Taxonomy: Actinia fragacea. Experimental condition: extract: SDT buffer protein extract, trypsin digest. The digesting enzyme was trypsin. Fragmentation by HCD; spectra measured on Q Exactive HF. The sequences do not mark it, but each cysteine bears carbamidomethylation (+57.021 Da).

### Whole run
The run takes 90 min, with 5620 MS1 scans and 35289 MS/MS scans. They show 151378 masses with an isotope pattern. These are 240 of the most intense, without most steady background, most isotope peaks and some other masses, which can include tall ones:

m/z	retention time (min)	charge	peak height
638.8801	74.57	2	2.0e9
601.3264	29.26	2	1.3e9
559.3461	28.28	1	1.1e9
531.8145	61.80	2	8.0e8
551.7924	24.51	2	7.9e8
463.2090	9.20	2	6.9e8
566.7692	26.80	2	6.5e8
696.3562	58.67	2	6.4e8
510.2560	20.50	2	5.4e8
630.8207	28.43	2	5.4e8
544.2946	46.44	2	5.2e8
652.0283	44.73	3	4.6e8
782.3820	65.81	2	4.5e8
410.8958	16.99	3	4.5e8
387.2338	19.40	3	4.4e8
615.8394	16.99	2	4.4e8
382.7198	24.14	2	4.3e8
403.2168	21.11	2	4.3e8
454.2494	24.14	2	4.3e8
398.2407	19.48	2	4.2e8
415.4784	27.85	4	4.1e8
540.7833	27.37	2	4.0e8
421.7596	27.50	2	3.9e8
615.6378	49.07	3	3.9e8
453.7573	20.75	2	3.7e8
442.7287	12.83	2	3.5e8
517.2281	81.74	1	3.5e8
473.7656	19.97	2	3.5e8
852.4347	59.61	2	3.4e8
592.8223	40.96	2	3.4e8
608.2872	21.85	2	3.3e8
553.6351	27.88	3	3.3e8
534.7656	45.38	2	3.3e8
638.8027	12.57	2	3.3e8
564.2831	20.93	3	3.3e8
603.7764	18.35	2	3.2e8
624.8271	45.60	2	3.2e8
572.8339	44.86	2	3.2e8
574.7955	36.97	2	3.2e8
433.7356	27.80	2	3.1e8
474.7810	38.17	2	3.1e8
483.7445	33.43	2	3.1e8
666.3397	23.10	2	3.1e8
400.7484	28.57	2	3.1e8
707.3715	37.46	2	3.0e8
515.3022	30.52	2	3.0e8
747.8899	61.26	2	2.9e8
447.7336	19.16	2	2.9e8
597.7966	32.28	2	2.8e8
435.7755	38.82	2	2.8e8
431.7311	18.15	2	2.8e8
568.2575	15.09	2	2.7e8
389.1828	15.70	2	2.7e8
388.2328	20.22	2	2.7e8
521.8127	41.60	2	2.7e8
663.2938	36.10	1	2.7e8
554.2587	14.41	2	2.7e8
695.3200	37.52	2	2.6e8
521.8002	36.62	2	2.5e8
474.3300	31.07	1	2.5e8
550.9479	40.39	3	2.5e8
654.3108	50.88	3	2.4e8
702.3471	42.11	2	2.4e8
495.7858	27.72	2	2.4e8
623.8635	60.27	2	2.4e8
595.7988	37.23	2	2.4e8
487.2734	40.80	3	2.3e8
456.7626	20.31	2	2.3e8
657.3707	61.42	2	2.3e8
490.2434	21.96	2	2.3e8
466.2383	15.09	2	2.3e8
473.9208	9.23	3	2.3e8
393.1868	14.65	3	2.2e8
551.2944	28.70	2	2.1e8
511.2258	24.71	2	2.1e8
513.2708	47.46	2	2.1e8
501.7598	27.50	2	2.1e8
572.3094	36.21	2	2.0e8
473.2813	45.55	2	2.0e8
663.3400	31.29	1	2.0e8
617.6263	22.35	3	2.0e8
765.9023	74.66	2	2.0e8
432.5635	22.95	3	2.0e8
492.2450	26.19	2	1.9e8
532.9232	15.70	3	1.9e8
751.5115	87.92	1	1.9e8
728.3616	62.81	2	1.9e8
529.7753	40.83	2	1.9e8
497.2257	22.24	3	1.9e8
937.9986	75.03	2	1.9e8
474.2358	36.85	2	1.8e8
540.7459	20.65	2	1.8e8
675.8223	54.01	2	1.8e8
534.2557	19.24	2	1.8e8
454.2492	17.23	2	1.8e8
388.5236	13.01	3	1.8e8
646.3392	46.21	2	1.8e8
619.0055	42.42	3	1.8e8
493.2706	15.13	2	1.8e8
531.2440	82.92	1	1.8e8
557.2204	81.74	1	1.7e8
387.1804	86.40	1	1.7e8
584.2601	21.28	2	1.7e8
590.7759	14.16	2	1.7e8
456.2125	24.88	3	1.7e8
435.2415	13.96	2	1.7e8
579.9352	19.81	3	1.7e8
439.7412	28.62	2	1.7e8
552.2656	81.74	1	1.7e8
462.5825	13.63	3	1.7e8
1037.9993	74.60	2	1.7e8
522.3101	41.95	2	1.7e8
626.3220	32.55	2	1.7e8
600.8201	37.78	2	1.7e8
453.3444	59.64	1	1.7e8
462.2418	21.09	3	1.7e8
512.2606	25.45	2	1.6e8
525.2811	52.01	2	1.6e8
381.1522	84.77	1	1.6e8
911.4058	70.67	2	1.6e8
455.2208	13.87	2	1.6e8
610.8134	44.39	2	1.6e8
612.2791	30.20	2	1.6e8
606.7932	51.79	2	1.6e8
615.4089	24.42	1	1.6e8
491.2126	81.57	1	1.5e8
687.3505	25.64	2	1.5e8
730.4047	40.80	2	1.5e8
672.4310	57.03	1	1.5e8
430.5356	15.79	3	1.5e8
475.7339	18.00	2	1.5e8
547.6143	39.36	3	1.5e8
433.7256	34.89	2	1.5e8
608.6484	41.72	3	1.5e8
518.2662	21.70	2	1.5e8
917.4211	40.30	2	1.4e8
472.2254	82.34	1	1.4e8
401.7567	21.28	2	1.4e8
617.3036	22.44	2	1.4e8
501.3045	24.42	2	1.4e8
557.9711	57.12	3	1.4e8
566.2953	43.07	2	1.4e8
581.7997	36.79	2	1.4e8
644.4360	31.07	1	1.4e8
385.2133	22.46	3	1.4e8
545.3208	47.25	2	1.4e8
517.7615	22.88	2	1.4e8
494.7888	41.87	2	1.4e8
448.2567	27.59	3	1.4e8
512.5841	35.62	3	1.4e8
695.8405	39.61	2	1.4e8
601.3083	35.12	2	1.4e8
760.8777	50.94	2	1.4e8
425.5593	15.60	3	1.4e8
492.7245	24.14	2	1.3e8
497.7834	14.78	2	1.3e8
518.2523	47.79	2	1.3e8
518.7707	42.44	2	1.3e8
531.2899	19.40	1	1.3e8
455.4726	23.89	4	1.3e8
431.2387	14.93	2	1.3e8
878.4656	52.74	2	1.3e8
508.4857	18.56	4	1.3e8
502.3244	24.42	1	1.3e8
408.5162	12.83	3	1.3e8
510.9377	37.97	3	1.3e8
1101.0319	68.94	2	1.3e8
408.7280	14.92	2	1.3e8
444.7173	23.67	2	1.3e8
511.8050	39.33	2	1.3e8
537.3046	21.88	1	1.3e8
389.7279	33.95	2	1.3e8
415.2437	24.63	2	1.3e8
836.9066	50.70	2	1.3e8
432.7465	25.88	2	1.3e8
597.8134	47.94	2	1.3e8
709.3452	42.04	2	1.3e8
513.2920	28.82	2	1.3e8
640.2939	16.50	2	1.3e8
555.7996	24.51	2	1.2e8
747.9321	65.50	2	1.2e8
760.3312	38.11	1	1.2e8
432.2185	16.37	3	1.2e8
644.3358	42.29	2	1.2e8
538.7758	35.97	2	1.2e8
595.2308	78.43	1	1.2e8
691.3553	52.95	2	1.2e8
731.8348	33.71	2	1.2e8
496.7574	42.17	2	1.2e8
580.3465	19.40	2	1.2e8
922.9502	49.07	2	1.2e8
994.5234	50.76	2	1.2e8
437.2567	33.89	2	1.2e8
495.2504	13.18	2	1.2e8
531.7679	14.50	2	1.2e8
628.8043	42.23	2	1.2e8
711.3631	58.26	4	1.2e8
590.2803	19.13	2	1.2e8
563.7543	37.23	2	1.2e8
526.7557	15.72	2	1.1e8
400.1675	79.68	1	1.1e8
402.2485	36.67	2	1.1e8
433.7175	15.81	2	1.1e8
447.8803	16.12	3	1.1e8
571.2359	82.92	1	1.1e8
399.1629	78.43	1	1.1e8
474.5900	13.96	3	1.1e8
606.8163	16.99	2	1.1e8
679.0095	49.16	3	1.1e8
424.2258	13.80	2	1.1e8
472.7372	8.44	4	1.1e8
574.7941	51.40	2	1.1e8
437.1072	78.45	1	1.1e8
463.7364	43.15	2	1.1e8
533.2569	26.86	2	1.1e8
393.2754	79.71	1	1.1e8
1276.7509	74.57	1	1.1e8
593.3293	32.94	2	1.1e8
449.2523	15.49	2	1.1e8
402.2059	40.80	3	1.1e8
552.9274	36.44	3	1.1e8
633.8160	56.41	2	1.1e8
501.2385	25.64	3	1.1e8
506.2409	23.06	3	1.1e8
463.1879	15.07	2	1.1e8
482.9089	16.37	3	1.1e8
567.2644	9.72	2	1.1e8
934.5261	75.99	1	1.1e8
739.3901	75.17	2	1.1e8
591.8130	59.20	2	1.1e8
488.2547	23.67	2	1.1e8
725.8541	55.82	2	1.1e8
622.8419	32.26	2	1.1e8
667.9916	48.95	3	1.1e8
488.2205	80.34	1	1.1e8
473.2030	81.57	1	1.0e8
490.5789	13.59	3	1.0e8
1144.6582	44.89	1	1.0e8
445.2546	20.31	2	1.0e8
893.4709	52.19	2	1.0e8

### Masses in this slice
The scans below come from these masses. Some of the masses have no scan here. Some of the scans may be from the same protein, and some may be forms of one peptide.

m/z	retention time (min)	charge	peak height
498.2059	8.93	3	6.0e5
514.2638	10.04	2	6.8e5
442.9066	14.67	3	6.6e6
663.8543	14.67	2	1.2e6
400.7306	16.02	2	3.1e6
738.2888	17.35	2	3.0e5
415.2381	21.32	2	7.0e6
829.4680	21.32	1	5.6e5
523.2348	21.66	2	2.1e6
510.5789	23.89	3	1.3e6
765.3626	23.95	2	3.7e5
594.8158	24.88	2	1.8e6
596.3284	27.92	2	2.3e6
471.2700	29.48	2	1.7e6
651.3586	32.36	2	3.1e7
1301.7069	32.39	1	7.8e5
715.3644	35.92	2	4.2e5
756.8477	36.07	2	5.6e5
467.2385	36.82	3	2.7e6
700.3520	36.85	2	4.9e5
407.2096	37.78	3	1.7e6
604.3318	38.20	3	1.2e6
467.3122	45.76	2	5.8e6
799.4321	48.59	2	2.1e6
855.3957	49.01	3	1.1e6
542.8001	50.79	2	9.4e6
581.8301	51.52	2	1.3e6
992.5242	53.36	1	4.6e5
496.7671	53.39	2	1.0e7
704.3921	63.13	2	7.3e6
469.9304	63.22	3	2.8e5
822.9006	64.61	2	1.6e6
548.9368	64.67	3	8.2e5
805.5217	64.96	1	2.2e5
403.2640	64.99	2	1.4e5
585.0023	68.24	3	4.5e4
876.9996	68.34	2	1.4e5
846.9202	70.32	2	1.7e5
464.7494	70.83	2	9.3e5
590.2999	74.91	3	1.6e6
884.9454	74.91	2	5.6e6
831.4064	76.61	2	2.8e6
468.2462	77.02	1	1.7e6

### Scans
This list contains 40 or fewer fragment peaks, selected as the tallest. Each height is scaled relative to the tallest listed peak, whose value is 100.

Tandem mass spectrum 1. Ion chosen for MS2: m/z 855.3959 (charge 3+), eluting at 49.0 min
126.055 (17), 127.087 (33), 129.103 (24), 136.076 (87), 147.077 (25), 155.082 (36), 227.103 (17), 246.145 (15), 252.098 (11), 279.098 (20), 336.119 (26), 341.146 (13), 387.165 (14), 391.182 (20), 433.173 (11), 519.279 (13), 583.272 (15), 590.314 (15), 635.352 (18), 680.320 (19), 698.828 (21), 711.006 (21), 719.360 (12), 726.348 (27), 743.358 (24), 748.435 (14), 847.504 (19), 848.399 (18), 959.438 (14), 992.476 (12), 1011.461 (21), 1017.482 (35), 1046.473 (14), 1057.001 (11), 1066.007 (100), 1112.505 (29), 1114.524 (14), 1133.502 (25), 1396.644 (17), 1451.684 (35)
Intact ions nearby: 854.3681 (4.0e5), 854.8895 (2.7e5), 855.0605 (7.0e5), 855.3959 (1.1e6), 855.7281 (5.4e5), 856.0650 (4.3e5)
Explained peaks: no ion series assigned
Call: unassigned

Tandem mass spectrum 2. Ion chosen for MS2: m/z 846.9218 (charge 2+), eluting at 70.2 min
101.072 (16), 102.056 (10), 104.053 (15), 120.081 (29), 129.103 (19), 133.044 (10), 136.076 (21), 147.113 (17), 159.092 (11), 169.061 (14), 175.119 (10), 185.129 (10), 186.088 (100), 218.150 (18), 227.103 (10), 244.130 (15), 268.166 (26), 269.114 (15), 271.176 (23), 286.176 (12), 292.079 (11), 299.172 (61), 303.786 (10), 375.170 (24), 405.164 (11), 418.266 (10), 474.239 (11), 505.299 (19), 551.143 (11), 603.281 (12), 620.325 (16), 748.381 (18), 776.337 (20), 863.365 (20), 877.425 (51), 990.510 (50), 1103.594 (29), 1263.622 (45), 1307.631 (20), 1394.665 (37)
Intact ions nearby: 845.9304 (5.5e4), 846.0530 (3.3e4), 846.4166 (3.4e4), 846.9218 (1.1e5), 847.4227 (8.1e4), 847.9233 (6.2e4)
Explained peaks:
147.113	y1 +K
218.150	y2 +A
418.266	y4 +SL
505.299	y5 +S
620.325	y6 +D
748.381	y7 +Q
877.425	y8 +E
990.510	y9 +L
1103.594	y10 +L
1263.622	y11 +C
1394.665	y12 +M
186.088	b2 +AN
299.172	b3 +I
129.103	y1-H2O
169.061	b2-NH3
271.176	a3
185.129	int LA
292.079	int MC
405.164	int IMC
101.072	imm(Q)
102.056	imm(E)
104.053	imm(M)
133.044	imm(C(cam))
Call: ANIMCLLEQDSSLAK (secure)
Protein: Ankyrin repeat domain-containing protein SOWAHC-like (LOC116299539, A0A6P8IE78, Actinia tenebrosa)

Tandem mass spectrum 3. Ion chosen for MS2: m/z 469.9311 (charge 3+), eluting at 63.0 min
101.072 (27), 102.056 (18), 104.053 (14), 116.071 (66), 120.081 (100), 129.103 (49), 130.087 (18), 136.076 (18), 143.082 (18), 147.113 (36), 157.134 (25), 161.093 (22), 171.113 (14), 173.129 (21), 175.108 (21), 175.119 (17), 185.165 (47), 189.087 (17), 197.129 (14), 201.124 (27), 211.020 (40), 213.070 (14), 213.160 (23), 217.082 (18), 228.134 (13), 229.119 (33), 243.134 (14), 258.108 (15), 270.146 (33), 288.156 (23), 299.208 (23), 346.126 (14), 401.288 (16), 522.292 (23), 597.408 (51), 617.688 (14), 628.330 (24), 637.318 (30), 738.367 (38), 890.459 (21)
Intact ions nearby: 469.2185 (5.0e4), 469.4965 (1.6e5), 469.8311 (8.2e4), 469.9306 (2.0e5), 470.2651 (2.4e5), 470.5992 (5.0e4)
Explained peaks:
147.113	y1 +K
197.129	y3^2 +FV
522.292	y4 +E
637.318	y5 +D
738.367	y6 +T
189.087	b2 +ST
288.156	b3 +V
129.103	y1-H2O
130.087	y1-NH3
890.459	y8-H2O
270.146	b3-H2O
161.093	a2
346.126	int TDE
102.056	imm(E)
120.081	imm(F)
Call: STVIVGLTDEFVK (secure)
Protein: Acidic leucine-rich nuclear phosphoprotein 32 family member B-like (LOC116288169, A0A6P8HDY6, Actinia tenebrosa)

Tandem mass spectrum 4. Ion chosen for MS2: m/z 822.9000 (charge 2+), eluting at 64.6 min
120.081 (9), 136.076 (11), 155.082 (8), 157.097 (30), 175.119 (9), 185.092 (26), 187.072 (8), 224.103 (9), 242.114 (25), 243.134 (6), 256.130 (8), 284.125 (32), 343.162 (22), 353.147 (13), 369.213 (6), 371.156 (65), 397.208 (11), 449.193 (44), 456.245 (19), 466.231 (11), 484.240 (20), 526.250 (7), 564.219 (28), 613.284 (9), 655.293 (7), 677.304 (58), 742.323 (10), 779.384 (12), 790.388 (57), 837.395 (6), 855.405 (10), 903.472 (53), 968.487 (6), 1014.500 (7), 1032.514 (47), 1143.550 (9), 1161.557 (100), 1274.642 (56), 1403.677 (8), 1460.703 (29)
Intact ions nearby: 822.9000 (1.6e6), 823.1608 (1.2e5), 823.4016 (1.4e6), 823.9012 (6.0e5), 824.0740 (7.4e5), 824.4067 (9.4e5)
Explained peaks:
175.119	y1 +R
449.193	y3 +NC
564.219	y4 +D
677.304	y5 +L
790.388	y6 +I
903.472	y7 +L
1032.514	y8 +E
1161.557	y9 +E
1274.642	y10 +I
1403.677	y11 +E
1460.703	y12 +G
779.384	y13^2 +P
185.092	b2 +SP
242.114	b3 +G
371.156	b4 +E
484.240	b5 +I
613.284	b6 +E
742.323	b7 +E
855.405	b8 +L
968.487	b9 +I
1014.500	y8-H2O
1143.550	y9-H2O
224.103	b3-H2O
353.147	b4-H2O
466.231	b5-H2O
837.395	b8-H2O
157.097	a2
343.162	a4
456.245	a5
155.082	int PG
187.072	int GE
243.134	int EI
284.125	int PGE
397.208	int PGEI
526.250	int PGEIE
655.293	int PGEIEE
Call: SPGEIEELILDNCR (secure)
Protein: Acidic leucine-rich nuclear phosphoprotein 32 family member B-like (LOC116288169, A0A6P8HDY6, Actinia tenebrosa)

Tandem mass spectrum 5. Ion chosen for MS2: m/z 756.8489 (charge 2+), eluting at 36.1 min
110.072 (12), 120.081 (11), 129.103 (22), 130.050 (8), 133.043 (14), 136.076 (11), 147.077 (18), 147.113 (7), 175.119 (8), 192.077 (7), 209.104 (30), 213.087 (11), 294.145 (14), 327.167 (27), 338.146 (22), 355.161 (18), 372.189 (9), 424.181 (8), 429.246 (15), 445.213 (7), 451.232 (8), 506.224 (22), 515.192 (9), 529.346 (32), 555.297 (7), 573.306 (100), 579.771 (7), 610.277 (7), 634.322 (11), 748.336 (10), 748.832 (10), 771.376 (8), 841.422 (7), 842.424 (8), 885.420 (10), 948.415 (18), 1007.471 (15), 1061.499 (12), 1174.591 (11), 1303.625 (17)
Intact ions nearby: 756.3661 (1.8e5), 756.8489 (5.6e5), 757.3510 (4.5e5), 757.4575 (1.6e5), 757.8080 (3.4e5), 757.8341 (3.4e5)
Explained peaks:
147.077	y1 +Q
294.145	y2 +F
506.224	y4 +PD
634.322	y5 +K
771.376	y6 +H
885.420	y7 +N
579.771	y9^2 +CL
355.161	b4
515.192	b5 +C
1007.471	b9
610.277	b11^2 +PD
130.050	y1-NH3
327.167	a4
748.336	precursor-NH3^2
110.072	imm(H)
120.081	imm(F)
133.043	imm(C(cam))
748.832	precursor-NH3^2 iso1
Call: (-17.03)-QSGVCLNHKPDFQ (secure)
Protein: Adenosine kinase (LOC116298541, A0A6P8IBL1, Actinia tenebrosa)
Apparently also in the isolation window: AHELLGNWEESAR, 2+, precursor 756.37. Ions: y1 175.119, b2 209.104, b3 338.146, b4 451.232, y8 948.415, y9 1061.499, y10 1174.591, y11 1303.625

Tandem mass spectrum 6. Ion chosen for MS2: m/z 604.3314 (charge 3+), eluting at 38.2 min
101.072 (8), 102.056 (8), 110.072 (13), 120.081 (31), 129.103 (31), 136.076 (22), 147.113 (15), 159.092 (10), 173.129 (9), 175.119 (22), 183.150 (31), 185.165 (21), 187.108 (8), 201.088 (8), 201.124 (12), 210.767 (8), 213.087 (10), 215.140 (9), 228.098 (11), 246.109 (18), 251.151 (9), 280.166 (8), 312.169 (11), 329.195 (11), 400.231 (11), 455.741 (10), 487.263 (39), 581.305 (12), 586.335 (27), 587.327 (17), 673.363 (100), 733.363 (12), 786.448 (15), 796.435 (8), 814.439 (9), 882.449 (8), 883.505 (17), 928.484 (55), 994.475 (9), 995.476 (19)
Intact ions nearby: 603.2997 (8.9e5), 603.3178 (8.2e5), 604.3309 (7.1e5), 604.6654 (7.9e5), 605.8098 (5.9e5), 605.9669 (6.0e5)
Explained peaks:
175.119	y1 +R
329.195	y3 +PG
400.231	y4 +A
487.263	y5 +S
586.335	y6 +V
673.363	y7 +S
786.448	y8 +I
883.505	y9 +P
814.439	b8
928.484	b9 +N
312.169	y3-NH3
796.435	b8-H2O
455.741	b9-H2O^2
173.129	int VT-CO
187.108	int SV
201.124	int VT
215.140	int TL
102.056	imm(E)
Call: GREVTLGTNPISVSAPGR (secure)
Protein: Uncharacterized protein LOC116291913 (LOC116291913, A0A6P8HGN3, Actinia tenebrosa)

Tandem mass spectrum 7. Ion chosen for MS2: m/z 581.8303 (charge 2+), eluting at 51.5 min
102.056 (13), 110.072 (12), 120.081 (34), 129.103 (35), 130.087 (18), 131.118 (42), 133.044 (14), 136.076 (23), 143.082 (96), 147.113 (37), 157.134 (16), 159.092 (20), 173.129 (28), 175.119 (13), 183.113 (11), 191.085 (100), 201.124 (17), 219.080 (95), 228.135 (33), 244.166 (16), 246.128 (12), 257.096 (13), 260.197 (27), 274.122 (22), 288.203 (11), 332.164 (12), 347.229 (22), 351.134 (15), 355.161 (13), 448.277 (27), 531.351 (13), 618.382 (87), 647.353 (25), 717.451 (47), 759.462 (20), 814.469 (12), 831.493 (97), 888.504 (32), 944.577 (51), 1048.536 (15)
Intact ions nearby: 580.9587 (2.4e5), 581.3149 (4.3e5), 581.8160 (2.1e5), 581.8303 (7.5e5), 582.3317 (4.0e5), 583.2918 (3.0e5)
Explained peaks:
147.113	y1 +K
260.197	y2 +L
347.229	y3 +S
448.277	y4 +T
618.382	y6 +GL
717.451	y7 +V
831.493	y8 +N
944.577	y9 +I
219.080	b2 +SM
332.164	b3 +I
129.103	y1-H2O
130.087	y1-NH3
814.469	y8-NH3
191.085	a2
173.129	int SL-CO
183.113	int SL-H2O
201.124	int SL
228.135	int IN
Call: SMINVGLTSLK (secure)
Protein: Acidic leucine-rich nuclear phosphoprotein 32 family member B-like (LOC116288169, A0A6P8HDY6, Actinia tenebrosa)

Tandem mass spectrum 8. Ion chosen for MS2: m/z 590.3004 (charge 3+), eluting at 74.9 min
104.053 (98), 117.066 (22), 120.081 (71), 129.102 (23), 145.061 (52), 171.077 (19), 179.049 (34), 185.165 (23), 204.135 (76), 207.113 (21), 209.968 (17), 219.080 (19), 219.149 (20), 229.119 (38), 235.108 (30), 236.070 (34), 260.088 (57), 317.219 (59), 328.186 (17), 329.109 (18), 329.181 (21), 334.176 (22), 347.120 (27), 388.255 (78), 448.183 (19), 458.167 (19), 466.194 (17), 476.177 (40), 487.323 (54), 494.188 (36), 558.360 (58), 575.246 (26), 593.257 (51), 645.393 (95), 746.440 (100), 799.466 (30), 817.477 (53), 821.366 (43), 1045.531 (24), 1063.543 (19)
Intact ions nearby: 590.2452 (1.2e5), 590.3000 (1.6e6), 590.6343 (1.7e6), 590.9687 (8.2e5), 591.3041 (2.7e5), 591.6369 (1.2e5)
Explained peaks:
204.135	y2 +GK
317.219	y3 +L
388.255	y4 +A
487.323	y5 +V
558.360	y6 +A
645.393	y7 +S
746.440	y8 +T
817.477	y9 +A
1063.543	y11 +DM
145.061	b2 +SG
260.088	b3 +D
347.120	b4 +S
494.188	b5 +F
593.257	b6 +V
821.366	b8 +LD
129.102	y1-H2O
799.466	y9-H2O
1045.531	y11-H2O
329.109	b4-H2O
476.177	b5-H2O
575.246	b6-H2O
117.066	a2
466.194	a5
207.113	int SF-CO
229.119	int LD
235.108	int SF
328.186	int VLD
329.181	int SAVA
334.176	int SFV
104.053	imm(M)
120.081	imm(F)
Call: SGDSFVLDMATSAVALGK (secure)
Protein: Uncharacterized protein LOC116291913 (LOC116291913, A0A6P8HGN3, Actinia tenebrosa)

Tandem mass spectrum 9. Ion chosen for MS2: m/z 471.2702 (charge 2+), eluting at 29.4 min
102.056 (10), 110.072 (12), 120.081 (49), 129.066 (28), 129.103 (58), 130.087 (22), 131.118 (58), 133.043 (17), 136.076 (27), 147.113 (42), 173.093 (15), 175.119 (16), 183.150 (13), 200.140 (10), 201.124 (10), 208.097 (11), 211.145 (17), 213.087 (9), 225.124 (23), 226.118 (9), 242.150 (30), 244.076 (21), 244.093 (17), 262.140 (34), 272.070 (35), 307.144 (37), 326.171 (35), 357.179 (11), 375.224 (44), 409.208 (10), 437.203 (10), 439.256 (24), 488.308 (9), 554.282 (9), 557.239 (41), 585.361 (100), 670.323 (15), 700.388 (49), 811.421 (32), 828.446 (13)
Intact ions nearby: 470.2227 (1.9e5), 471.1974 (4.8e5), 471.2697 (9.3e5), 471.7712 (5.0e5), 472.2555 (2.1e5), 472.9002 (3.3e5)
Explained peaks:
147.113	y1 +K
262.140	y2 +D
375.224	y3 +I
488.308	y4 +I
585.361	y5 +P
700.388	y6 +D
828.446	y7 +Q
242.150	b2 +LQ
357.179	b3 +D
129.103	y1-H2O
130.087	y1-NH3
811.421	y7-NH3
225.124	b2-NH3
437.203	b4-NH3
183.150	int PI-CO
211.145	int PI
213.087	int DP
244.093	int QD
326.171	int DPI
439.256	int DPII
Call: LQDPIIDK (secure)
Protein: Sorting nexin-3 (LOC116286972, A0A6P8GYY9, Actinia tenebrosa)

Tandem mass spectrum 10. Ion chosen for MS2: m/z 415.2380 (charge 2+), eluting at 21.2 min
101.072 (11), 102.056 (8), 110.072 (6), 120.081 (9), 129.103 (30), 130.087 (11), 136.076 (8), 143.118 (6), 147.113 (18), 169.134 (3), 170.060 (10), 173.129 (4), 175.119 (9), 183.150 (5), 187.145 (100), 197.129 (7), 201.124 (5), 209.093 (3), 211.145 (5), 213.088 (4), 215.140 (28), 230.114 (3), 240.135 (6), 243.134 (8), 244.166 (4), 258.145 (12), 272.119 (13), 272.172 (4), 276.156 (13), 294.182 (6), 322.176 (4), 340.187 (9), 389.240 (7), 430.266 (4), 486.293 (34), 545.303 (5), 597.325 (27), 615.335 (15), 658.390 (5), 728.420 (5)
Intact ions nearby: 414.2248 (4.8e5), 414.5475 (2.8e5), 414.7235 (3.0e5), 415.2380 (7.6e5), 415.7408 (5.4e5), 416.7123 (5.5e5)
Explained peaks:
147.113	y1 +K
276.156	y2 +E
389.240	y3 +L
486.293	y4 +P
615.335	y5 +E
728.420	y6 +L
215.140	b2 +TL
129.103	y1-H2O
130.087	y1-NH3
258.145	y2-H2O
597.325	y5-H2O
197.129	b2-H2O
187.145	a2
183.150	int PL-CO
211.145	int PL
243.134	int LE
322.176	int LEP-H2O
340.187	int LEP
102.056	imm(E)
Call: TLEPLEK (secure)
Protein: Acidic leucine-rich nuclear phosphoprotein 32 family member B-like (LOC116288169, A0A6P8HDY6, Actinia tenebrosa)

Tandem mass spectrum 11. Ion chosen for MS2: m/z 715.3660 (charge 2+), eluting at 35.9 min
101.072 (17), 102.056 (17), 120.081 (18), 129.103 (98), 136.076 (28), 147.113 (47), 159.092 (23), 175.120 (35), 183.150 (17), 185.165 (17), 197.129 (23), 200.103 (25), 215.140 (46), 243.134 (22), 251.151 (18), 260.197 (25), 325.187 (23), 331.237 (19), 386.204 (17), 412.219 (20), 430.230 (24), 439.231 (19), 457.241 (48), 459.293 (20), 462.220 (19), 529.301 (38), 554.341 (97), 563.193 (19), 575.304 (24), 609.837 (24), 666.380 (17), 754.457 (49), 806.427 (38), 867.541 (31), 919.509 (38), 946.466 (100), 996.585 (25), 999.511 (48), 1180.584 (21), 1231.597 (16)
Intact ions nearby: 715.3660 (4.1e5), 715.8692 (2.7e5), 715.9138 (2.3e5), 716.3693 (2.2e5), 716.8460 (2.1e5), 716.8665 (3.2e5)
Explained peaks:
147.113	y1 +K
462.220	y4 +ADE
575.304	y5 +L
243.134	b2 +EL
129.103	y1-H2O
102.056	a1
215.140	a2
Call: ELEANNAILADEK (uncertain)
Protein: Adenosine kinase (LOC116298541, A0A6P8IBL1, Actinia tenebrosa), if the peptide is right

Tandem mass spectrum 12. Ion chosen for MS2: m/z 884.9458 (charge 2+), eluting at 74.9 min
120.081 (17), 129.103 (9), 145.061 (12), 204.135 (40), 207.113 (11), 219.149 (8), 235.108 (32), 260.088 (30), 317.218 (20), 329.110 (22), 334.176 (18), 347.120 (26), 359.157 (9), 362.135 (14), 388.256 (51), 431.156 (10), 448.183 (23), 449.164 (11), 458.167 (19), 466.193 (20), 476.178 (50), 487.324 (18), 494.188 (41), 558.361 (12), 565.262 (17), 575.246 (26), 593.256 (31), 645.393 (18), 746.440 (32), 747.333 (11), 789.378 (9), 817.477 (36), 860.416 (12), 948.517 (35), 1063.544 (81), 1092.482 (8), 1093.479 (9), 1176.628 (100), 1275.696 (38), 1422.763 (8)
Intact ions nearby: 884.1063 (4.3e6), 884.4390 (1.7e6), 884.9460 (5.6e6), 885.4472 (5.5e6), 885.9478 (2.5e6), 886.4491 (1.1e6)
Same neutral mass as scan 8, in a different charge state and at about the same time. Recurring here: scan 8's y3, y4, y5, y6, y7, y8, y9 and y11.
Explained peaks:
204.135	y2 +GK
317.218	y3 +L
388.256	y4 +A
487.324	y5 +V
558.361	y6 +A
645.393	y7 +S
746.440	y8 +T
817.477	y9 +A
948.517	y10 +M
1063.544	y11 +D
1176.628	y12 +L
1275.696	y13 +V
1422.763	y14 +F
145.061	b2 +SG
260.088	b3 +D
347.120	b4 +S
494.188	b5 +F
593.256	b6 +V
129.103	y1-H2O
329.110	b4-H2O
476.178	b5-H2O
575.246	b6-H2O
466.193	a5
565.262	a6
207.113	int SF-CO
235.108	int SF
334.176	int SFV
120.081	imm(F)
Call: SGDSFVLDMATSAVALGK (secure)
Protein: Uncharacterized protein LOC116291913 (LOC116291913, A0A6P8HGN3, Actinia tenebrosa)

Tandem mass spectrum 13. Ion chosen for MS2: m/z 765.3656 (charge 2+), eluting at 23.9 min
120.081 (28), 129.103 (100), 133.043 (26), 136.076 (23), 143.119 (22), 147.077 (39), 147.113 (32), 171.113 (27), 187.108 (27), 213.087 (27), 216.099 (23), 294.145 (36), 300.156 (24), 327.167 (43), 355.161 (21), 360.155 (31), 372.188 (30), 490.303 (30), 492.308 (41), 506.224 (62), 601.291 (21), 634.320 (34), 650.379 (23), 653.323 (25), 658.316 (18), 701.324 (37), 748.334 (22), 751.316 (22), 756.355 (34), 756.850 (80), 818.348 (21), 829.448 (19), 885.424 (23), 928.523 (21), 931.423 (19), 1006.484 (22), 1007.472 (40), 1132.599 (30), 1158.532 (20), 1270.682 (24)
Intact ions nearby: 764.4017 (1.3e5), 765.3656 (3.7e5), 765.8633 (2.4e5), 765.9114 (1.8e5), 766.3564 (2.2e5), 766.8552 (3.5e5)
Compared with scan 5, this peptide measures about 17.03 Da heavier. Shared peaks include that scan's y1, y2, y4, y5 and y7. Shifted by that mass: that scan's b4 to 372.188.
Explained peaks:
147.077	y1 +Q
294.145	y2 +F
506.224	y4 +PD
634.320	y5 +K
885.424	y7 +NH
1158.532	y9 +CL
216.099	b2 +QS
372.188	b4 +GV
355.161	b4-NH3
1006.484	b9-H2O
1007.472	b9-NH3
756.355	precursor-H2O^2
756.850	precursor-NH3^2
213.087	int PD
360.155	int PDF
120.081	imm(F)
133.043	imm(C(cam))
Call: QSGVCLNHKPDFQ (secure)
Protein: Adenosine kinase (LOC116298541, A0A6P8IBL1, Actinia tenebrosa)

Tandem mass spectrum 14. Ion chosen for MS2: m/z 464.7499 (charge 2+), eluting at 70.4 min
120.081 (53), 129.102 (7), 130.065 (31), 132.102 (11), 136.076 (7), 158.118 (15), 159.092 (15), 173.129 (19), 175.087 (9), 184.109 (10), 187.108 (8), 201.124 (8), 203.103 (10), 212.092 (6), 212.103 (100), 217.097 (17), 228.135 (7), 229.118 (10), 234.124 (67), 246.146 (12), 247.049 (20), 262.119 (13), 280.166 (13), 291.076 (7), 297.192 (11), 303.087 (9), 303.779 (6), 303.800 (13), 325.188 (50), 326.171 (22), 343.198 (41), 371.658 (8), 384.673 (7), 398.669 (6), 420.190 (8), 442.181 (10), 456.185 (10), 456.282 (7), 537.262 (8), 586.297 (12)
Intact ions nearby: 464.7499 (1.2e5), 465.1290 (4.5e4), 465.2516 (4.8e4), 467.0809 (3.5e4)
Explained peaks:
132.102	y1 +L
246.146	y2 +N
343.198	y3 +P
456.282	y4 +L
262.119	b2 +NF
586.297	b5 +PNL
228.135	y2-H2O
229.118	y2-NH3
325.188	y3-H2O
326.171	y3-NH3
456.185	b4-NH3
234.124	a2
120.081	imm(F)
Call: NFPNLPNL (secure)
Protein: Acidic leucine-rich nuclear phosphoprotein 32 family member B-like (LOC116288169, A0A6P8HDY6, Actinia tenebrosa)

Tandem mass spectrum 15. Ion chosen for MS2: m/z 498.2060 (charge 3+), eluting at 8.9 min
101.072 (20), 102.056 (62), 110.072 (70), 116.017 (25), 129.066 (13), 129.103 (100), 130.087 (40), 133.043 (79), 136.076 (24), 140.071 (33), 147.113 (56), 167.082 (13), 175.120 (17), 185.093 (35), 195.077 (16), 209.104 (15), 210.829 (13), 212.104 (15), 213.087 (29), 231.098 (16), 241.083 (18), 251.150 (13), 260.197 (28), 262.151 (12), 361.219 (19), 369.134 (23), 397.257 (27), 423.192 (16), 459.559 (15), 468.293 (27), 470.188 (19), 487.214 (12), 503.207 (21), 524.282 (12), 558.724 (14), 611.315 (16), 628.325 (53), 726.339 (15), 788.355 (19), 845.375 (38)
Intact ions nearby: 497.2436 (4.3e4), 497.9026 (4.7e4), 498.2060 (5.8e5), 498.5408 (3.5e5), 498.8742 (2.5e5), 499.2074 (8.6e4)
Explained peaks:
147.113	y1 +K
260.197	y2 +I
397.257	y3 +H
468.293	y4 +A
628.325	y5 +C
788.355	y6 +C
845.375	y7 +G
423.192	y7^2
503.207	y8^2 +C
129.103	y1-H2O
130.087	y1-NH3
558.724	y9-H2O^2
212.104	b2-H2O
213.087	b2-NH3
470.188	b4-H2O
101.072	a1
209.104	int AH
231.098	int TE
251.150	int HI
369.134	int CAH
102.056	imm(E)
110.072	imm(H)
133.043	imm(C(cam))
Call: QTEECGCCAHIK (secure)
Protein: Uncharacterized protein LOC116291488 isoform X1 (LOC116291488, A0A6P8HPD7, Actinia tenebrosa)

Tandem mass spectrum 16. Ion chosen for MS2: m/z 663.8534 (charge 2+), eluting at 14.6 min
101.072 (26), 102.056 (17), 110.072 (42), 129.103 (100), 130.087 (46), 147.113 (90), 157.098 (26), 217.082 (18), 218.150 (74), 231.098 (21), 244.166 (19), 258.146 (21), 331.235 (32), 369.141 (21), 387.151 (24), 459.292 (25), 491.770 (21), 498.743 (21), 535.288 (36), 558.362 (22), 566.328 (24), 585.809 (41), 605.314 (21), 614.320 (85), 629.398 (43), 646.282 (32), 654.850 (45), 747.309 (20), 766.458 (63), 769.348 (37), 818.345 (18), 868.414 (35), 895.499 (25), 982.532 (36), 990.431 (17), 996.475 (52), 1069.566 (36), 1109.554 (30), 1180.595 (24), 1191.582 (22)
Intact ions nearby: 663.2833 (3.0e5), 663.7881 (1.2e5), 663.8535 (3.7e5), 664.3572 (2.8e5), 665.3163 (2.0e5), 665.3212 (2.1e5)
Explained peaks:
147.113	y1 +K
218.150	y2 +A
331.235	y3 +L
459.292	y4 +Q
558.362	y5 +V
629.398	y6 +A
766.458	y7 +H
895.499	y8 +E
982.532	y9 +S
491.770	y9^2
1069.566	y10 +S
535.288	y10^2
585.809	y11^2 +T
614.320	y12^2 +G
157.098	b2 +VG
258.146	b3 +T
769.348	b8
868.414	b9 +V
996.475	b10 +Q
498.743	b10^2
1109.554	b11 +L
1180.595	b12 +A
130.087	y1-NH3
605.314	y12-H2O^2
129.103	a2
654.850	precursor-H2O^2
217.082	int SE
101.072	imm(Q)
102.056	imm(E)
110.072	imm(H)
Call: VGTSSEHAVQLAK (secure)
Protein: Uncharacterized protein LOC116291913 (LOC116291913, A0A6P8HGN3, Actinia tenebrosa)

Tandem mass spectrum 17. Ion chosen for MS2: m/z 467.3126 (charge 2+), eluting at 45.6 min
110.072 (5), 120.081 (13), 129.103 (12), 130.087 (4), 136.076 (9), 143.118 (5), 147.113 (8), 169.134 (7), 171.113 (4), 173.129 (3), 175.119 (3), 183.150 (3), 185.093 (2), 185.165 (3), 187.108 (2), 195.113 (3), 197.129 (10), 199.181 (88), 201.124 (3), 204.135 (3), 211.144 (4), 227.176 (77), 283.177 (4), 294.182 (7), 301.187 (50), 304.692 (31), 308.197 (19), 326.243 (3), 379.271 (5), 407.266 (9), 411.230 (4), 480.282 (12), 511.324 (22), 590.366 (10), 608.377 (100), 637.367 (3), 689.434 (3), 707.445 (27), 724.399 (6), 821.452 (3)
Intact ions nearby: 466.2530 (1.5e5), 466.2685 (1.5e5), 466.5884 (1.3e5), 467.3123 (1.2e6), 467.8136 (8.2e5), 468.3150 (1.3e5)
Explained peaks:
147.113	y1 +K
204.135	y2 +G
301.187	y3 +P
511.324	y5 +PL
608.377	y6 +P
304.692	y6^2
707.445	y7 +V
227.176	b2 +II
326.243	b3 +V
129.103	y1-H2O
130.087	y1-NH3
187.108	y2-NH3
283.177	y3-H2O
199.181	a2
169.134	int VP-CO
183.150	int PL-CO
195.113	int PP
197.129	int VP
211.144	int PL
294.182	int VPP
308.197	int PPL
407.266	int IVPP
Call: IIVPPLPGK (secure)
Protein: Sorting nexin-3 (LOC116286972, A0A6P8GYY9, Actinia tenebrosa)

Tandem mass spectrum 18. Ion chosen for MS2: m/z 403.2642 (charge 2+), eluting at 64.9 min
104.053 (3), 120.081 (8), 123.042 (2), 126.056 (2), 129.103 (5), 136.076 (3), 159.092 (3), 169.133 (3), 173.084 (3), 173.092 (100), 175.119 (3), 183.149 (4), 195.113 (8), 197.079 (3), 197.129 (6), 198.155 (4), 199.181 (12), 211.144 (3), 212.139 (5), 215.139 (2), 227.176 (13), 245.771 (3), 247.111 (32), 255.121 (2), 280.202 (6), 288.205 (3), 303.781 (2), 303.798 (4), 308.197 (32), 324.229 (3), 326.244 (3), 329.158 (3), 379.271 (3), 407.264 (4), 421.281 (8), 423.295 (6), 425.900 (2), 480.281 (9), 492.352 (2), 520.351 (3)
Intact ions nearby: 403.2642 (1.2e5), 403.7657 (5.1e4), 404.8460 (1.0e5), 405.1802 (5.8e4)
Against scan 17, this peptide measures about 128.10 Da lighter. Shared peaks include that scan's b2 and b3. Moved by the same mass: scan 17's y3 to 173.092 (y2 here), y6 to 480.281 (y5 here).
Explained peaks:
173.092	y2 +PG
480.281	y5 +PPL
227.176	b2 +II
326.244	b3 +V
423.295	b4 +P
520.351	b5 +P
199.181	a2
492.352	a5
169.133	int VP-CO
183.149	int PL-CO
195.113	int PP
197.129	int VP
211.144	int PL
308.197	int PPL
407.264	int IVPP
Call: IIVPPLPG (probable)
Protein: Sorting nexin-3 (LOC116286972, A0A6P8GYY9, Actinia tenebrosa)

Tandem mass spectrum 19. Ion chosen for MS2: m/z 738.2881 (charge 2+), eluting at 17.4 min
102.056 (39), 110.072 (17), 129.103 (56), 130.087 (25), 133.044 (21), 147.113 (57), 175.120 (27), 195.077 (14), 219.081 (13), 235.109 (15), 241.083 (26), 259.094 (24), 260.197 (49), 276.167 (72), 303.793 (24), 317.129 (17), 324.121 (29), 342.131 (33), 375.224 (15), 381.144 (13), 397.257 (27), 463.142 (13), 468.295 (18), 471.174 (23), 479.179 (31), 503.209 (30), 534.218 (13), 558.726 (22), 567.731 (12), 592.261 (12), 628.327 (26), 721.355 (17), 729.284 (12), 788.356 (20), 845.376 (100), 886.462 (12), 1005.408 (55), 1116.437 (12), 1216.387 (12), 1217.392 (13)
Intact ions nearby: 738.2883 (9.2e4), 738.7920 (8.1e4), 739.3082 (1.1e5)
Compared with scan 15, this peptide measures about 17.03 Da lighter. The peaks in common include that scan's y1, y2, y3, y4, y5, y6, y7 and y8^2.
Explained peaks:
147.113	y1 +K
260.197	y2 +I
397.257	y3 +H
468.295	y4 +A
628.327	y5 +C
788.356	y6 +C
845.376	y7 +G
1005.408	y8 +C
503.209	y8^2
567.731	y9^2 +E
342.131	b3 +(-17.03)-QTE
471.174	b4 +E
1216.387	b10
129.103	y1-H2O
130.087	y1-NH3
1116.437	y9-H2O
558.726	y9-H2O^2
195.077	b2-H2O
324.121	b3-H2O
729.284	precursor-H2O^2
241.083	int EE-H2O
259.094	int EE
102.056	imm(E)
110.072	imm(H)
133.044	imm(C(cam))
1217.392	b10 iso1
Call: (-17.03)-QTEECGCCAHIK (secure)
Protein: Uncharacterized protein LOC116291488 isoform X1 (LOC116291488, A0A6P8HPD7, Actinia tenebrosa)

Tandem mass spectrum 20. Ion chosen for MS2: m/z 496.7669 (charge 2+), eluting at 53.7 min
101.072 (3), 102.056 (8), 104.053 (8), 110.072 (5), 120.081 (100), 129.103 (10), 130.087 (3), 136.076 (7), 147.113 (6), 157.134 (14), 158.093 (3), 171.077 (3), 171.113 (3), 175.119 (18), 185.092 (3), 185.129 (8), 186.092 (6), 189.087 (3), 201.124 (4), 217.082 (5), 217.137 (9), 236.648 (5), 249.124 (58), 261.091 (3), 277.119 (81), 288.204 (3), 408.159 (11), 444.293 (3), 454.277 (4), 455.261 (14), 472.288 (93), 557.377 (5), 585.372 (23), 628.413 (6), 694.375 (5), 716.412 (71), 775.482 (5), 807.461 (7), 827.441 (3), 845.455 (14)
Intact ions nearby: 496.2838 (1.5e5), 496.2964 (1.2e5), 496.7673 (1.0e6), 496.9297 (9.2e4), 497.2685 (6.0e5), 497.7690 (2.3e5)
Explained peaks:
175.119	y1 +R
288.204	y2 +L
472.288	y4 +PS
236.648	y4^2
585.372	y5 +I
716.412	y6 +M
845.455	y7 +E
277.119	b2 +FE
408.159	b3 +M
158.093	y1-NH3
454.277	y4-H2O
455.261	y4-NH3
827.441	y7-H2O
249.124	a2
185.092	int PS
201.124	int SL
261.091	int EM
102.056	imm(E)
104.053	imm(M)
120.081	imm(F)
Call: FEMIPSLR (secure)
Protein: Acidic leucine-rich nuclear phosphoprotein 32 family member B-like (LOC116288169, A0A6P8HDY6, Actinia tenebrosa)

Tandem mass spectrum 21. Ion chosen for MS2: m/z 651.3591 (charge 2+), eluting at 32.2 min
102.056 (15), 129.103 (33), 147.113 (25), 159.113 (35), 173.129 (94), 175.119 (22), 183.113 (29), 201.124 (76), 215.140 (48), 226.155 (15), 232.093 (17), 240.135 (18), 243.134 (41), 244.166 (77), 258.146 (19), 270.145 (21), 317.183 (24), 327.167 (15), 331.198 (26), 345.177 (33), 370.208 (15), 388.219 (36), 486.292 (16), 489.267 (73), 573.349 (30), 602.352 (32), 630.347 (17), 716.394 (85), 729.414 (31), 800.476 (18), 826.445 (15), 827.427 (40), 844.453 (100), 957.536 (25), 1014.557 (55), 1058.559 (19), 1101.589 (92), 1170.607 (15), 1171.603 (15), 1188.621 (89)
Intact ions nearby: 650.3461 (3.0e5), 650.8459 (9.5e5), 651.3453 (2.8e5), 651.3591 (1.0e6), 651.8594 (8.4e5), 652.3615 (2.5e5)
Explained peaks:
147.113	y1 +K
244.166	y2 +P
331.198	y3 +S
388.219	y4 +G
489.267	y5 +T
602.352	y6 +L
716.394	y7 +N
844.453	y8 +Q
957.536	y9 +L
1014.557	y10 +G
1101.589	y11 +S
1188.621	y12 +S
201.124	b2 +IS
345.177	b4 +SG
129.103	y1-H2O
226.155	y2-H2O
370.208	y4-H2O
826.445	y8-H2O
827.427	y8-NH3
1170.607	y12-H2O
1171.603	y12-NH3
183.113	b2-H2O
270.145	b3-H2O
327.167	b4-H2O
173.129	a2
317.183	a4
215.140	int LT
232.093	int SSG
240.135	int SGL-H2O
258.146	int SGL
Call: ISSGLQNLTGSPK (secure)
Protein: Acidic leucine-rich nuclear phosphoprotein 32 family member B-like (LOC116288169, A0A6P8HDY6, Actinia tenebrosa)

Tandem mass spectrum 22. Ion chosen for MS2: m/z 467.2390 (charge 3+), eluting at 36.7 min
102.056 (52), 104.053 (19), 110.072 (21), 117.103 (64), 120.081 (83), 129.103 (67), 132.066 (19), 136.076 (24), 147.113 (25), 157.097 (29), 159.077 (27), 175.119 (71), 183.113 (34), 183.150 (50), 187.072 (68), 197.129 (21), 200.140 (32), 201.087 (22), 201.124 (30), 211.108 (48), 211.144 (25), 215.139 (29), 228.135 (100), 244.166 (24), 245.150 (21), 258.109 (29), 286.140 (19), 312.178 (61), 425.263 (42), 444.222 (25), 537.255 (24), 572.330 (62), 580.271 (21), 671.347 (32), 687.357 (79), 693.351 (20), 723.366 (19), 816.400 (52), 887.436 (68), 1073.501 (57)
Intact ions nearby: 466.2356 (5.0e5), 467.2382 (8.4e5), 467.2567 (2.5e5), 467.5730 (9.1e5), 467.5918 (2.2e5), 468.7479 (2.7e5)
Explained peaks:
175.119	y1 +R
312.178	y2 +H
425.263	y3 +I
572.330	y4 +F
687.357	y5 +D
816.400	y6 +E
887.436	y7 +A
444.222	y7^2
1073.501	y9 +GE
537.255	y9^2
228.135	b2 +VQ
211.108	b2-NH3
200.140	a2
129.103	int VG-CO
157.097	int VG
159.077	int GE-CO
187.072	int GE
201.087	int EA
258.109	int GEA
286.140	int VGE
102.056	imm(E)
110.072	imm(H)
120.081	imm(F)
Call: VQVGEAEDFIHR (secure)
Protein: Uncharacterized protein LOC116291913 (LOC116291913, A0A6P8HGN3, Actinia tenebrosa)

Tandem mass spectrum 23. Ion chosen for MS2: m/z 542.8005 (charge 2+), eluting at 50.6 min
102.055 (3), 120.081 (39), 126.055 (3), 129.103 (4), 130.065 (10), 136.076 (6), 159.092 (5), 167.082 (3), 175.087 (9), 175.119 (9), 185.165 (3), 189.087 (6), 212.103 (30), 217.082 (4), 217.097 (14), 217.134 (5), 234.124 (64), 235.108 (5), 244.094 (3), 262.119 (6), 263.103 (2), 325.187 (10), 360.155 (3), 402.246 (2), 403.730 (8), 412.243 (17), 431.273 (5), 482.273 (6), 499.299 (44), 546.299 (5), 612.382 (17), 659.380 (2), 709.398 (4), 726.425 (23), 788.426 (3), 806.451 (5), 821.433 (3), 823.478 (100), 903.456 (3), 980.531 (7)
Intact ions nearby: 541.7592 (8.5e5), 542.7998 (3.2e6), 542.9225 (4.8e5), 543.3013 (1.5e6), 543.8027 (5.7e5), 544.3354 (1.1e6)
Compared with scan 14, this peptide measures about 156.10 Da heavier. The peaks in common include that scan's b2. Shifted by that mass: that scan's y2 to 402.246 (y3 here), y3 to 499.299 (y4 here), y4 to 612.382 (y5 here).
Explained peaks:
175.119	y1 +R
402.246	y3 +NL
499.299	y4 +P
612.382	y5 +L
726.425	y6 +N
823.478	y7 +P
412.243	y7^2
262.119	b2 +NF
482.273	y4-NH3
709.398	y6-NH3
806.451	y7-NH3
403.730	y7-NH3^2
234.124	a2
212.103	int PN
325.187	int PNL
120.081	imm(F)
Call: NFPNLPNLR (secure)
Protein: Acidic leucine-rich nuclear phosphoprotein 32 family member B-like (LOC116288169, A0A6P8HDY6, Actinia tenebrosa)

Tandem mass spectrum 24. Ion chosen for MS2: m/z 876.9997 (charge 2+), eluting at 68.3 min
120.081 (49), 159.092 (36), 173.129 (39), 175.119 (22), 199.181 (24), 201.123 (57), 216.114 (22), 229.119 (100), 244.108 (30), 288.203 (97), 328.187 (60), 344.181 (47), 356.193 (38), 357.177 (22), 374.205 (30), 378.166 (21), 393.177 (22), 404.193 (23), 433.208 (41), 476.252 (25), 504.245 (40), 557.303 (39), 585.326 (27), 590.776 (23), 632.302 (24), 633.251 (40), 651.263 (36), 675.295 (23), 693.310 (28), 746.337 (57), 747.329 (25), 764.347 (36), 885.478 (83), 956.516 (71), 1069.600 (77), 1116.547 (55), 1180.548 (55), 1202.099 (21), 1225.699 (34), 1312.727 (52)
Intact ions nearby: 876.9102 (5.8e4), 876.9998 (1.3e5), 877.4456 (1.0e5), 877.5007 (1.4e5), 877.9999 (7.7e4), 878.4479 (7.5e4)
Explained peaks:
175.119	y1 +R
288.203	y2 +I
557.303	y5 +GPD
885.478	y9
956.516	y10 +A
1069.600	y11 +L
1225.699	y13 +GV
1312.727	y14 +S
229.119	b2 +VE
328.187	b3 +V
585.326	b6 +LSG
201.123	a2
Call: VEVLSGVLAGSAIGPDIR (secure)
Protein: Uncharacterized protein LOC116291913 (LOC116291913, A0A6P8HGN3, Actinia tenebrosa)

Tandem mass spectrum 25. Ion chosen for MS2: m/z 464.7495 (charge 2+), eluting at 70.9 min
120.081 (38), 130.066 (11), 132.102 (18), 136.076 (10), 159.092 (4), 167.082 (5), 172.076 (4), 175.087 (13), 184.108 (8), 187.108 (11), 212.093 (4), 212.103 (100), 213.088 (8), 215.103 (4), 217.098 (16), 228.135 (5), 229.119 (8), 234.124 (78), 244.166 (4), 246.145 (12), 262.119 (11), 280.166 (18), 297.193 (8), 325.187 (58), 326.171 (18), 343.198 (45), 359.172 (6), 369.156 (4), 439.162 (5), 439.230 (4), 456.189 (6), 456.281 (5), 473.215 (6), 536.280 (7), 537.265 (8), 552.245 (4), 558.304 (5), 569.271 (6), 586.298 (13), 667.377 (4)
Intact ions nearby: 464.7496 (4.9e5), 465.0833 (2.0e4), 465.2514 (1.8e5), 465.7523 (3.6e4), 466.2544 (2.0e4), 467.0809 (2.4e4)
Same precursor as scan 14. The peaks in common include that scan's b2, b5, y1, y2, y3 and y4.
Explained peaks:
132.102	y1 +L
246.145	y2 +N
343.198	y3 +P
456.281	y4 +L
667.377	y6 +PN
262.119	b2 +NF
359.172	b3 +P
473.215	b4 +N
586.298	b5 +L
228.135	y2-H2O
229.119	y2-NH3
325.187	y3-H2O
326.171	y3-NH3
456.189	b4-NH3
569.271	b5-NH3
234.124	a2
558.304	a5
184.108	int PN-CO
212.103	int PN
439.230	int NLPN
536.280	int PNLPN
120.081	imm(F)
Call: NFPNLPNL (secure)
Protein: Acidic leucine-rich nuclear phosphoprotein 32 family member B-like (LOC116288169, A0A6P8HDY6, Actinia tenebrosa)

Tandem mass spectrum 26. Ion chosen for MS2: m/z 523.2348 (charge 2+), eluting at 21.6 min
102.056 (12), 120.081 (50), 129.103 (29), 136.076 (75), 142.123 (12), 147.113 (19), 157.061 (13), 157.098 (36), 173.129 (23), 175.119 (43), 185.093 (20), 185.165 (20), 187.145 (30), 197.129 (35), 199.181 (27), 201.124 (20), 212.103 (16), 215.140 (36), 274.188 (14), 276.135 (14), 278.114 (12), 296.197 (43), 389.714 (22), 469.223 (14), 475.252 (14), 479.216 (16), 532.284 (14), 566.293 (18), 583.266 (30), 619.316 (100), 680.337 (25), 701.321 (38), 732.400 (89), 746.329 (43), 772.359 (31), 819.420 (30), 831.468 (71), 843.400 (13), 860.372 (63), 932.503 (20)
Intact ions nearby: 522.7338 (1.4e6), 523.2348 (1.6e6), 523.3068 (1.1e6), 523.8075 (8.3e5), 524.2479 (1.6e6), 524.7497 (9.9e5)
Explained peaks: no ion series assigned
Call: not identified

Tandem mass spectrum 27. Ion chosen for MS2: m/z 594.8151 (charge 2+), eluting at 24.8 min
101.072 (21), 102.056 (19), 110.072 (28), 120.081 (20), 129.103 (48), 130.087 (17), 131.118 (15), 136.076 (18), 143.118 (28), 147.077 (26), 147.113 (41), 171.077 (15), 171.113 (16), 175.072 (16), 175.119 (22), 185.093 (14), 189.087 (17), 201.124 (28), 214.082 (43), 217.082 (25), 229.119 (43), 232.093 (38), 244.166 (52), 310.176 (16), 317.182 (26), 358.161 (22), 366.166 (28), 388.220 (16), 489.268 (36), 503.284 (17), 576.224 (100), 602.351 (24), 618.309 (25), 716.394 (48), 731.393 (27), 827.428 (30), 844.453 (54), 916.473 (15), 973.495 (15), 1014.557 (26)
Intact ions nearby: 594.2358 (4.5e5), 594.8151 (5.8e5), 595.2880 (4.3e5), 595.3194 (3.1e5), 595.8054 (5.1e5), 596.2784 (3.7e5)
Against scan 21, this peptide measures about 113.09 Da lighter. Shared peaks include scan 21's y1, y2, y4, y5, y6, y7, y8 and y10. Moved by the same mass: scan 21's b4 to 232.093 (b3 here).
Explained peaks:
147.113	y1 +K
244.166	y2 +P
388.220	y4 +GS
489.268	y5 +T
602.351	y6 +L
716.394	y7 +N
844.453	y8 +Q
1014.557	y10 +GL
175.072	b2 +SS
232.093	b3 +G
129.103	y1-H2O
130.087	y1-NH3
827.428	y8-NH3
214.082	b3-H2O
147.077	a2
143.118	int GL-CO
171.113	int GL
185.093	int SP
101.072	imm(Q)
Call: SSGLQNLTGSPK (secure)
Protein: Acidic leucine-rich nuclear phosphoprotein 32 family member B-like (LOC116288169, A0A6P8HDY6, Actinia tenebrosa)

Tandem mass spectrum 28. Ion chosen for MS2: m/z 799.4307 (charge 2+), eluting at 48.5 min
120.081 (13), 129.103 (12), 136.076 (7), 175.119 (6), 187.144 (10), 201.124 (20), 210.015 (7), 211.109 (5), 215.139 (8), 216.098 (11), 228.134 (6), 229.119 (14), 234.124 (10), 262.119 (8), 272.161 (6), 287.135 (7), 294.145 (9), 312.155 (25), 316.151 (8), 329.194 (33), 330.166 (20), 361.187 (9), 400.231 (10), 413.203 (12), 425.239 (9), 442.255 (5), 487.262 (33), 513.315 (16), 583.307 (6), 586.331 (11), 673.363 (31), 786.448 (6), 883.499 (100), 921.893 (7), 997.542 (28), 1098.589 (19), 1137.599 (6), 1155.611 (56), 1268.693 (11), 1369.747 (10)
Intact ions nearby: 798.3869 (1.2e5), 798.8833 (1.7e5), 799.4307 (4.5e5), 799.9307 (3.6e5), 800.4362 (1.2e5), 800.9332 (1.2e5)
Relative to scan 6, this peptide measures about 213.13 Da lighter. The peaks in common include that scan's y1, y3, y4, y5, y6, y7, y8 and y9.
Explained peaks:
175.119	y1 +R
329.194	y3 +PG
400.231	y4 +A
487.262	y5 +S
586.331	y6 +V
673.363	y7 +S
786.448	y8 +I
883.499	y9 +P
442.255	y9^2
997.542	y10 +N
1098.589	y11 +T
1155.611	y12 +G
1268.693	y13 +L
1369.747	y14 +T
229.119	b2 +EV
330.166	b3 +T
1137.599	y12-H2O
211.109	b2-H2O
312.155	b3-H2O
425.239	b4-H2O
583.307	b6-H2O
201.124	a2
187.144	int TL-CO
215.139	int TL
216.098	int TN
272.161	int TLG
Call: EVTLGTNPISVSAPGR (secure)
Protein: Uncharacterized protein LOC116291913 (LOC116291913, A0A6P8HGN3, Actinia tenebrosa)

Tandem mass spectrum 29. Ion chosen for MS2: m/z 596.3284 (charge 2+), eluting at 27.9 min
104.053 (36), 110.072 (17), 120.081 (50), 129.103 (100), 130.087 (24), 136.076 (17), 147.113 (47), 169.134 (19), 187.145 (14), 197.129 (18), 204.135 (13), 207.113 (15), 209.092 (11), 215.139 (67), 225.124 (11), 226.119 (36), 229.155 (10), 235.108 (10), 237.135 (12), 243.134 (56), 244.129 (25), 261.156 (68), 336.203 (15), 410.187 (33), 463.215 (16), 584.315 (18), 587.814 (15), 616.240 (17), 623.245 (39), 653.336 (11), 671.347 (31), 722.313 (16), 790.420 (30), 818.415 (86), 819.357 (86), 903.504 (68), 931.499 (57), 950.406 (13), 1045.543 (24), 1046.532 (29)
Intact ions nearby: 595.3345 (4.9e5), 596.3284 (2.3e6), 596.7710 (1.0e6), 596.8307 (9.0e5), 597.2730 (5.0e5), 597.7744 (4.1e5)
Explained peaks:
147.113	y1 +K
261.156	y2 +N
584.315	b5
671.347	b6 +S
818.415	b7 +F
931.499	b8 +I
1045.543	b9 +N
129.103	y1-H2O
130.087	y1-NH3
244.129	y2-NH3
653.336	b6-H2O
790.420	a7
903.504	a8
587.814	precursor-NH3^2
120.081	imm(F)
Call: RQGLESFINK (secure)
Protein: Sorting nexin-3 (LOC116286972, A0A6P8GYY9, Actinia tenebrosa)

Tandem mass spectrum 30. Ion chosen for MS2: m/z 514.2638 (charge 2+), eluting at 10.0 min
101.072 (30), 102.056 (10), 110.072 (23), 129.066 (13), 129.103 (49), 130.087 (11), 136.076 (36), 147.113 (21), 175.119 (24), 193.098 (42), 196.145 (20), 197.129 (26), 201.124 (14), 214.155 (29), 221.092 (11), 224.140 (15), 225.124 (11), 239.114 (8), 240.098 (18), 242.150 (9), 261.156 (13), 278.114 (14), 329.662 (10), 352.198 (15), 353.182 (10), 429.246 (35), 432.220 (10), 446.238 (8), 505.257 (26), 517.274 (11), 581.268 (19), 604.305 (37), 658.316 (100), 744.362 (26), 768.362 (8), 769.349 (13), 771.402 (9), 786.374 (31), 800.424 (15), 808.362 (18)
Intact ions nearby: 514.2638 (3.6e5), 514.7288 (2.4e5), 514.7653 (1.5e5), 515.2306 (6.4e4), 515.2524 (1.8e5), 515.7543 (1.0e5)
Explained peaks:
147.113	y1 +K
261.156	y2 +N
429.246	y4 +PA
658.316	y6 +ND
329.662	y6^2
771.402	y7 +L
129.103	y1-H2O
130.087	y1-NH3
239.114	b2-H2O
240.098	b2-NH3
352.198	b3-H2O
353.182	b3-NH3
581.268	b5-H2O
101.072	a1
505.257	precursor-H2O^2
Call: QQLNDPANK (secure)
Protein: Ankyrin repeat domain-containing protein SOWAHC-like (LOC116299539, A0A6P8IE78, Actinia tenebrosa)
Apparently also in the isolation window: GYGM(+15.99)SAEAAR, 2+, precursor 514.73. Ions: y1 175.119, b2 221.092, b3 278.114, y4 446.238, y5 517.274, y6 604.305, y8 808.362

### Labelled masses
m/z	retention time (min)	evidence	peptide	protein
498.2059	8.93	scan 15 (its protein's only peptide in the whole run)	QTEECGCCAHIK	Uncharacterized protein LOC116291488 isoform X1 (A0A6P8HPD7) (rests on one peptide)
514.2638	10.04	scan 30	QQLNDPANK	Ankyrin repeat domain-containing protein SOWAHC-like (A0A6P8IE78)
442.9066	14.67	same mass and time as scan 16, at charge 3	VGTSSEHAVQLAK	Uncharacterized protein LOC116291913 (A0A6P8HGN3)
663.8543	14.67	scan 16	VGTSSEHAVQLAK	Uncharacterized protein LOC116291913 (A0A6P8HGN3)
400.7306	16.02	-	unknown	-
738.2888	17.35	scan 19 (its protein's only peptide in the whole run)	(-17.03)-QTEECGCCAHIK	Uncharacterized protein LOC116291488 isoform X1 (A0A6P8HPD7) (rests on one peptide)
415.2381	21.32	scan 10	TLEPLEK	Acidic leucine-rich nuclear phosphoprotein 32 family member B-like (A0A6P8HDY6)
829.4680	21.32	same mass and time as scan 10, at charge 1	TLEPLEK	Acidic leucine-rich nuclear phosphoprotein 32 family member B-like (A0A6P8HDY6)
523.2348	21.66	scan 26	unknown	-
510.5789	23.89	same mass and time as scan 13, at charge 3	QSGVCLNHKPDFQ	Adenosine kinase (A0A6P8IBL1)
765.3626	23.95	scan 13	QSGVCLNHKPDFQ	Adenosine kinase (A0A6P8IBL1)
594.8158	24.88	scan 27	SSGLQNLTGSPK	Acidic leucine-rich nuclear phosphoprotein 32 family member B-like (A0A6P8HDY6)
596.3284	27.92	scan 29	RQGLESFINK	Sorting nexin-3 (A0A6P8GYY9)
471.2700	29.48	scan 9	LQDPIIDK	Sorting nexin-3 (A0A6P8GYY9)
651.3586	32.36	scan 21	ISSGLQNLTGSPK	Acidic leucine-rich nuclear phosphoprotein 32 family member B-like (A0A6P8HDY6)
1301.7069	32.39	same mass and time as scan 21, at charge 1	ISSGLQNLTGSPK	Acidic leucine-rich nuclear phosphoprotein 32 family member B-like (A0A6P8HDY6)
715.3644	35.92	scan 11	ELEANNAILADEK (uncertain)	Adenosine kinase (A0A6P8IBL1), if the peptide is right
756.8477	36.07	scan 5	(-17.03)-QSGVCLNHKPDFQ	Adenosine kinase (A0A6P8IBL1)
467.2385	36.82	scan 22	VQVGEAEDFIHR	Uncharacterized protein LOC116291913 (A0A6P8HGN3)
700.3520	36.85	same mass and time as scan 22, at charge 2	VQVGEAEDFIHR	Uncharacterized protein LOC116291913 (A0A6P8HGN3)
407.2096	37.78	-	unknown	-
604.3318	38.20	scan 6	GREVTLGTNPISVSAPGR	Uncharacterized protein LOC116291913 (A0A6P8HGN3)
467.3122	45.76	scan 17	IIVPPLPGK	Sorting nexin-3 (A0A6P8GYY9)
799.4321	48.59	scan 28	EVTLGTNPISVSAPGR	Uncharacterized protein LOC116291913 (A0A6P8HGN3)
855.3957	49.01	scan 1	unknown	-
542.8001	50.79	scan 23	NFPNLPNLR	Acidic leucine-rich nuclear phosphoprotein 32 family member B-like (A0A6P8HDY6)
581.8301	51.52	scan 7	SMINVGLTSLK	Acidic leucine-rich nuclear phosphoprotein 32 family member B-like (A0A6P8HDY6)
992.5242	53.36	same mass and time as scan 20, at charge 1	FEMIPSLR	Acidic leucine-rich nuclear phosphoprotein 32 family member B-like (A0A6P8HDY6)
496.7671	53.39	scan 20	FEMIPSLR	Acidic leucine-rich nuclear phosphoprotein 32 family member B-like (A0A6P8HDY6)
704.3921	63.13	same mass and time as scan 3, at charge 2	STVIVGLTDEFVK	Acidic leucine-rich nuclear phosphoprotein 32 family member B-like (A0A6P8HDY6)
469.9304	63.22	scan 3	STVIVGLTDEFVK	Acidic leucine-rich nuclear phosphoprotein 32 family member B-like (A0A6P8HDY6)
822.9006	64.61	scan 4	SPGEIEELILDNCR	Acidic leucine-rich nuclear phosphoprotein 32 family member B-like (A0A6P8HDY6)
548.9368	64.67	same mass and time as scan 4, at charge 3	SPGEIEELILDNCR	Acidic leucine-rich nuclear phosphoprotein 32 family member B-like (A0A6P8HDY6)
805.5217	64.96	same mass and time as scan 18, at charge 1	IIVPPLPG	Sorting nexin-3 (A0A6P8GYY9)
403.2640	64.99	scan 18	IIVPPLPG	Sorting nexin-3 (A0A6P8GYY9)
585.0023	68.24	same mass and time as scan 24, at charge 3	VEVLSGVLAGSAIGPDIR	Uncharacterized protein LOC116291913 (A0A6P8HGN3)
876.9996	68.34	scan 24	VEVLSGVLAGSAIGPDIR	Uncharacterized protein LOC116291913 (A0A6P8HGN3)
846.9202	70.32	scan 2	ANIMCLLEQDSSLAK	Ankyrin repeat domain-containing protein SOWAHC-like (A0A6P8IE78)
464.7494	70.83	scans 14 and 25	NFPNLPNL	Acidic leucine-rich nuclear phosphoprotein 32 family member B-like (A0A6P8HDY6)
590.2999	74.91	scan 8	SGDSFVLDMATSAVALGK	Uncharacterized protein LOC116291913 (A0A6P8HGN3)
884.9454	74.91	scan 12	SGDSFVLDMATSAVALGK	Uncharacterized protein LOC116291913 (A0A6P8HGN3)
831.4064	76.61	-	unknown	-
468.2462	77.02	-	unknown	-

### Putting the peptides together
- Scans 2 and 30: 2 peptides of Ankyrin repeat domain-containing protein SOWAHC-like (LOC116299539, A0A6P8IE78, Actinia tenebrosa). These scans cover residues 34-42 and 228-242 of its 478 residues.
- Scans 3, 4, 7, 10, 14, 20, 21, 23, 25 and 27: 9 peptides of Acidic leucine-rich nuclear phosphoprotein 32 family member B-like (LOC116288169, A0A6P8HDY6, Actinia tenebrosa). These scans cover residues 13-39, 44-63, 72-84, 100-106 and 131-138 of its 299 residues.
- Scans 6, 8, 12, 16, 22, 24 and 28: 6 peptides of Uncharacterized protein LOC116291913 (LOC116291913, A0A6P8HGN3, Actinia tenebrosa). These scans cover residues 33-44, 49-61, 179-214 and 272-289 of its 388 residues.
- Scans 9, 17, 18 and 29: 4 peptides of Sorting nexin-3 (LOC116286972, A0A6P8GYY9, Actinia tenebrosa). These scans cover residues 92-100, 124-133 and 150-157 of its 167 residues.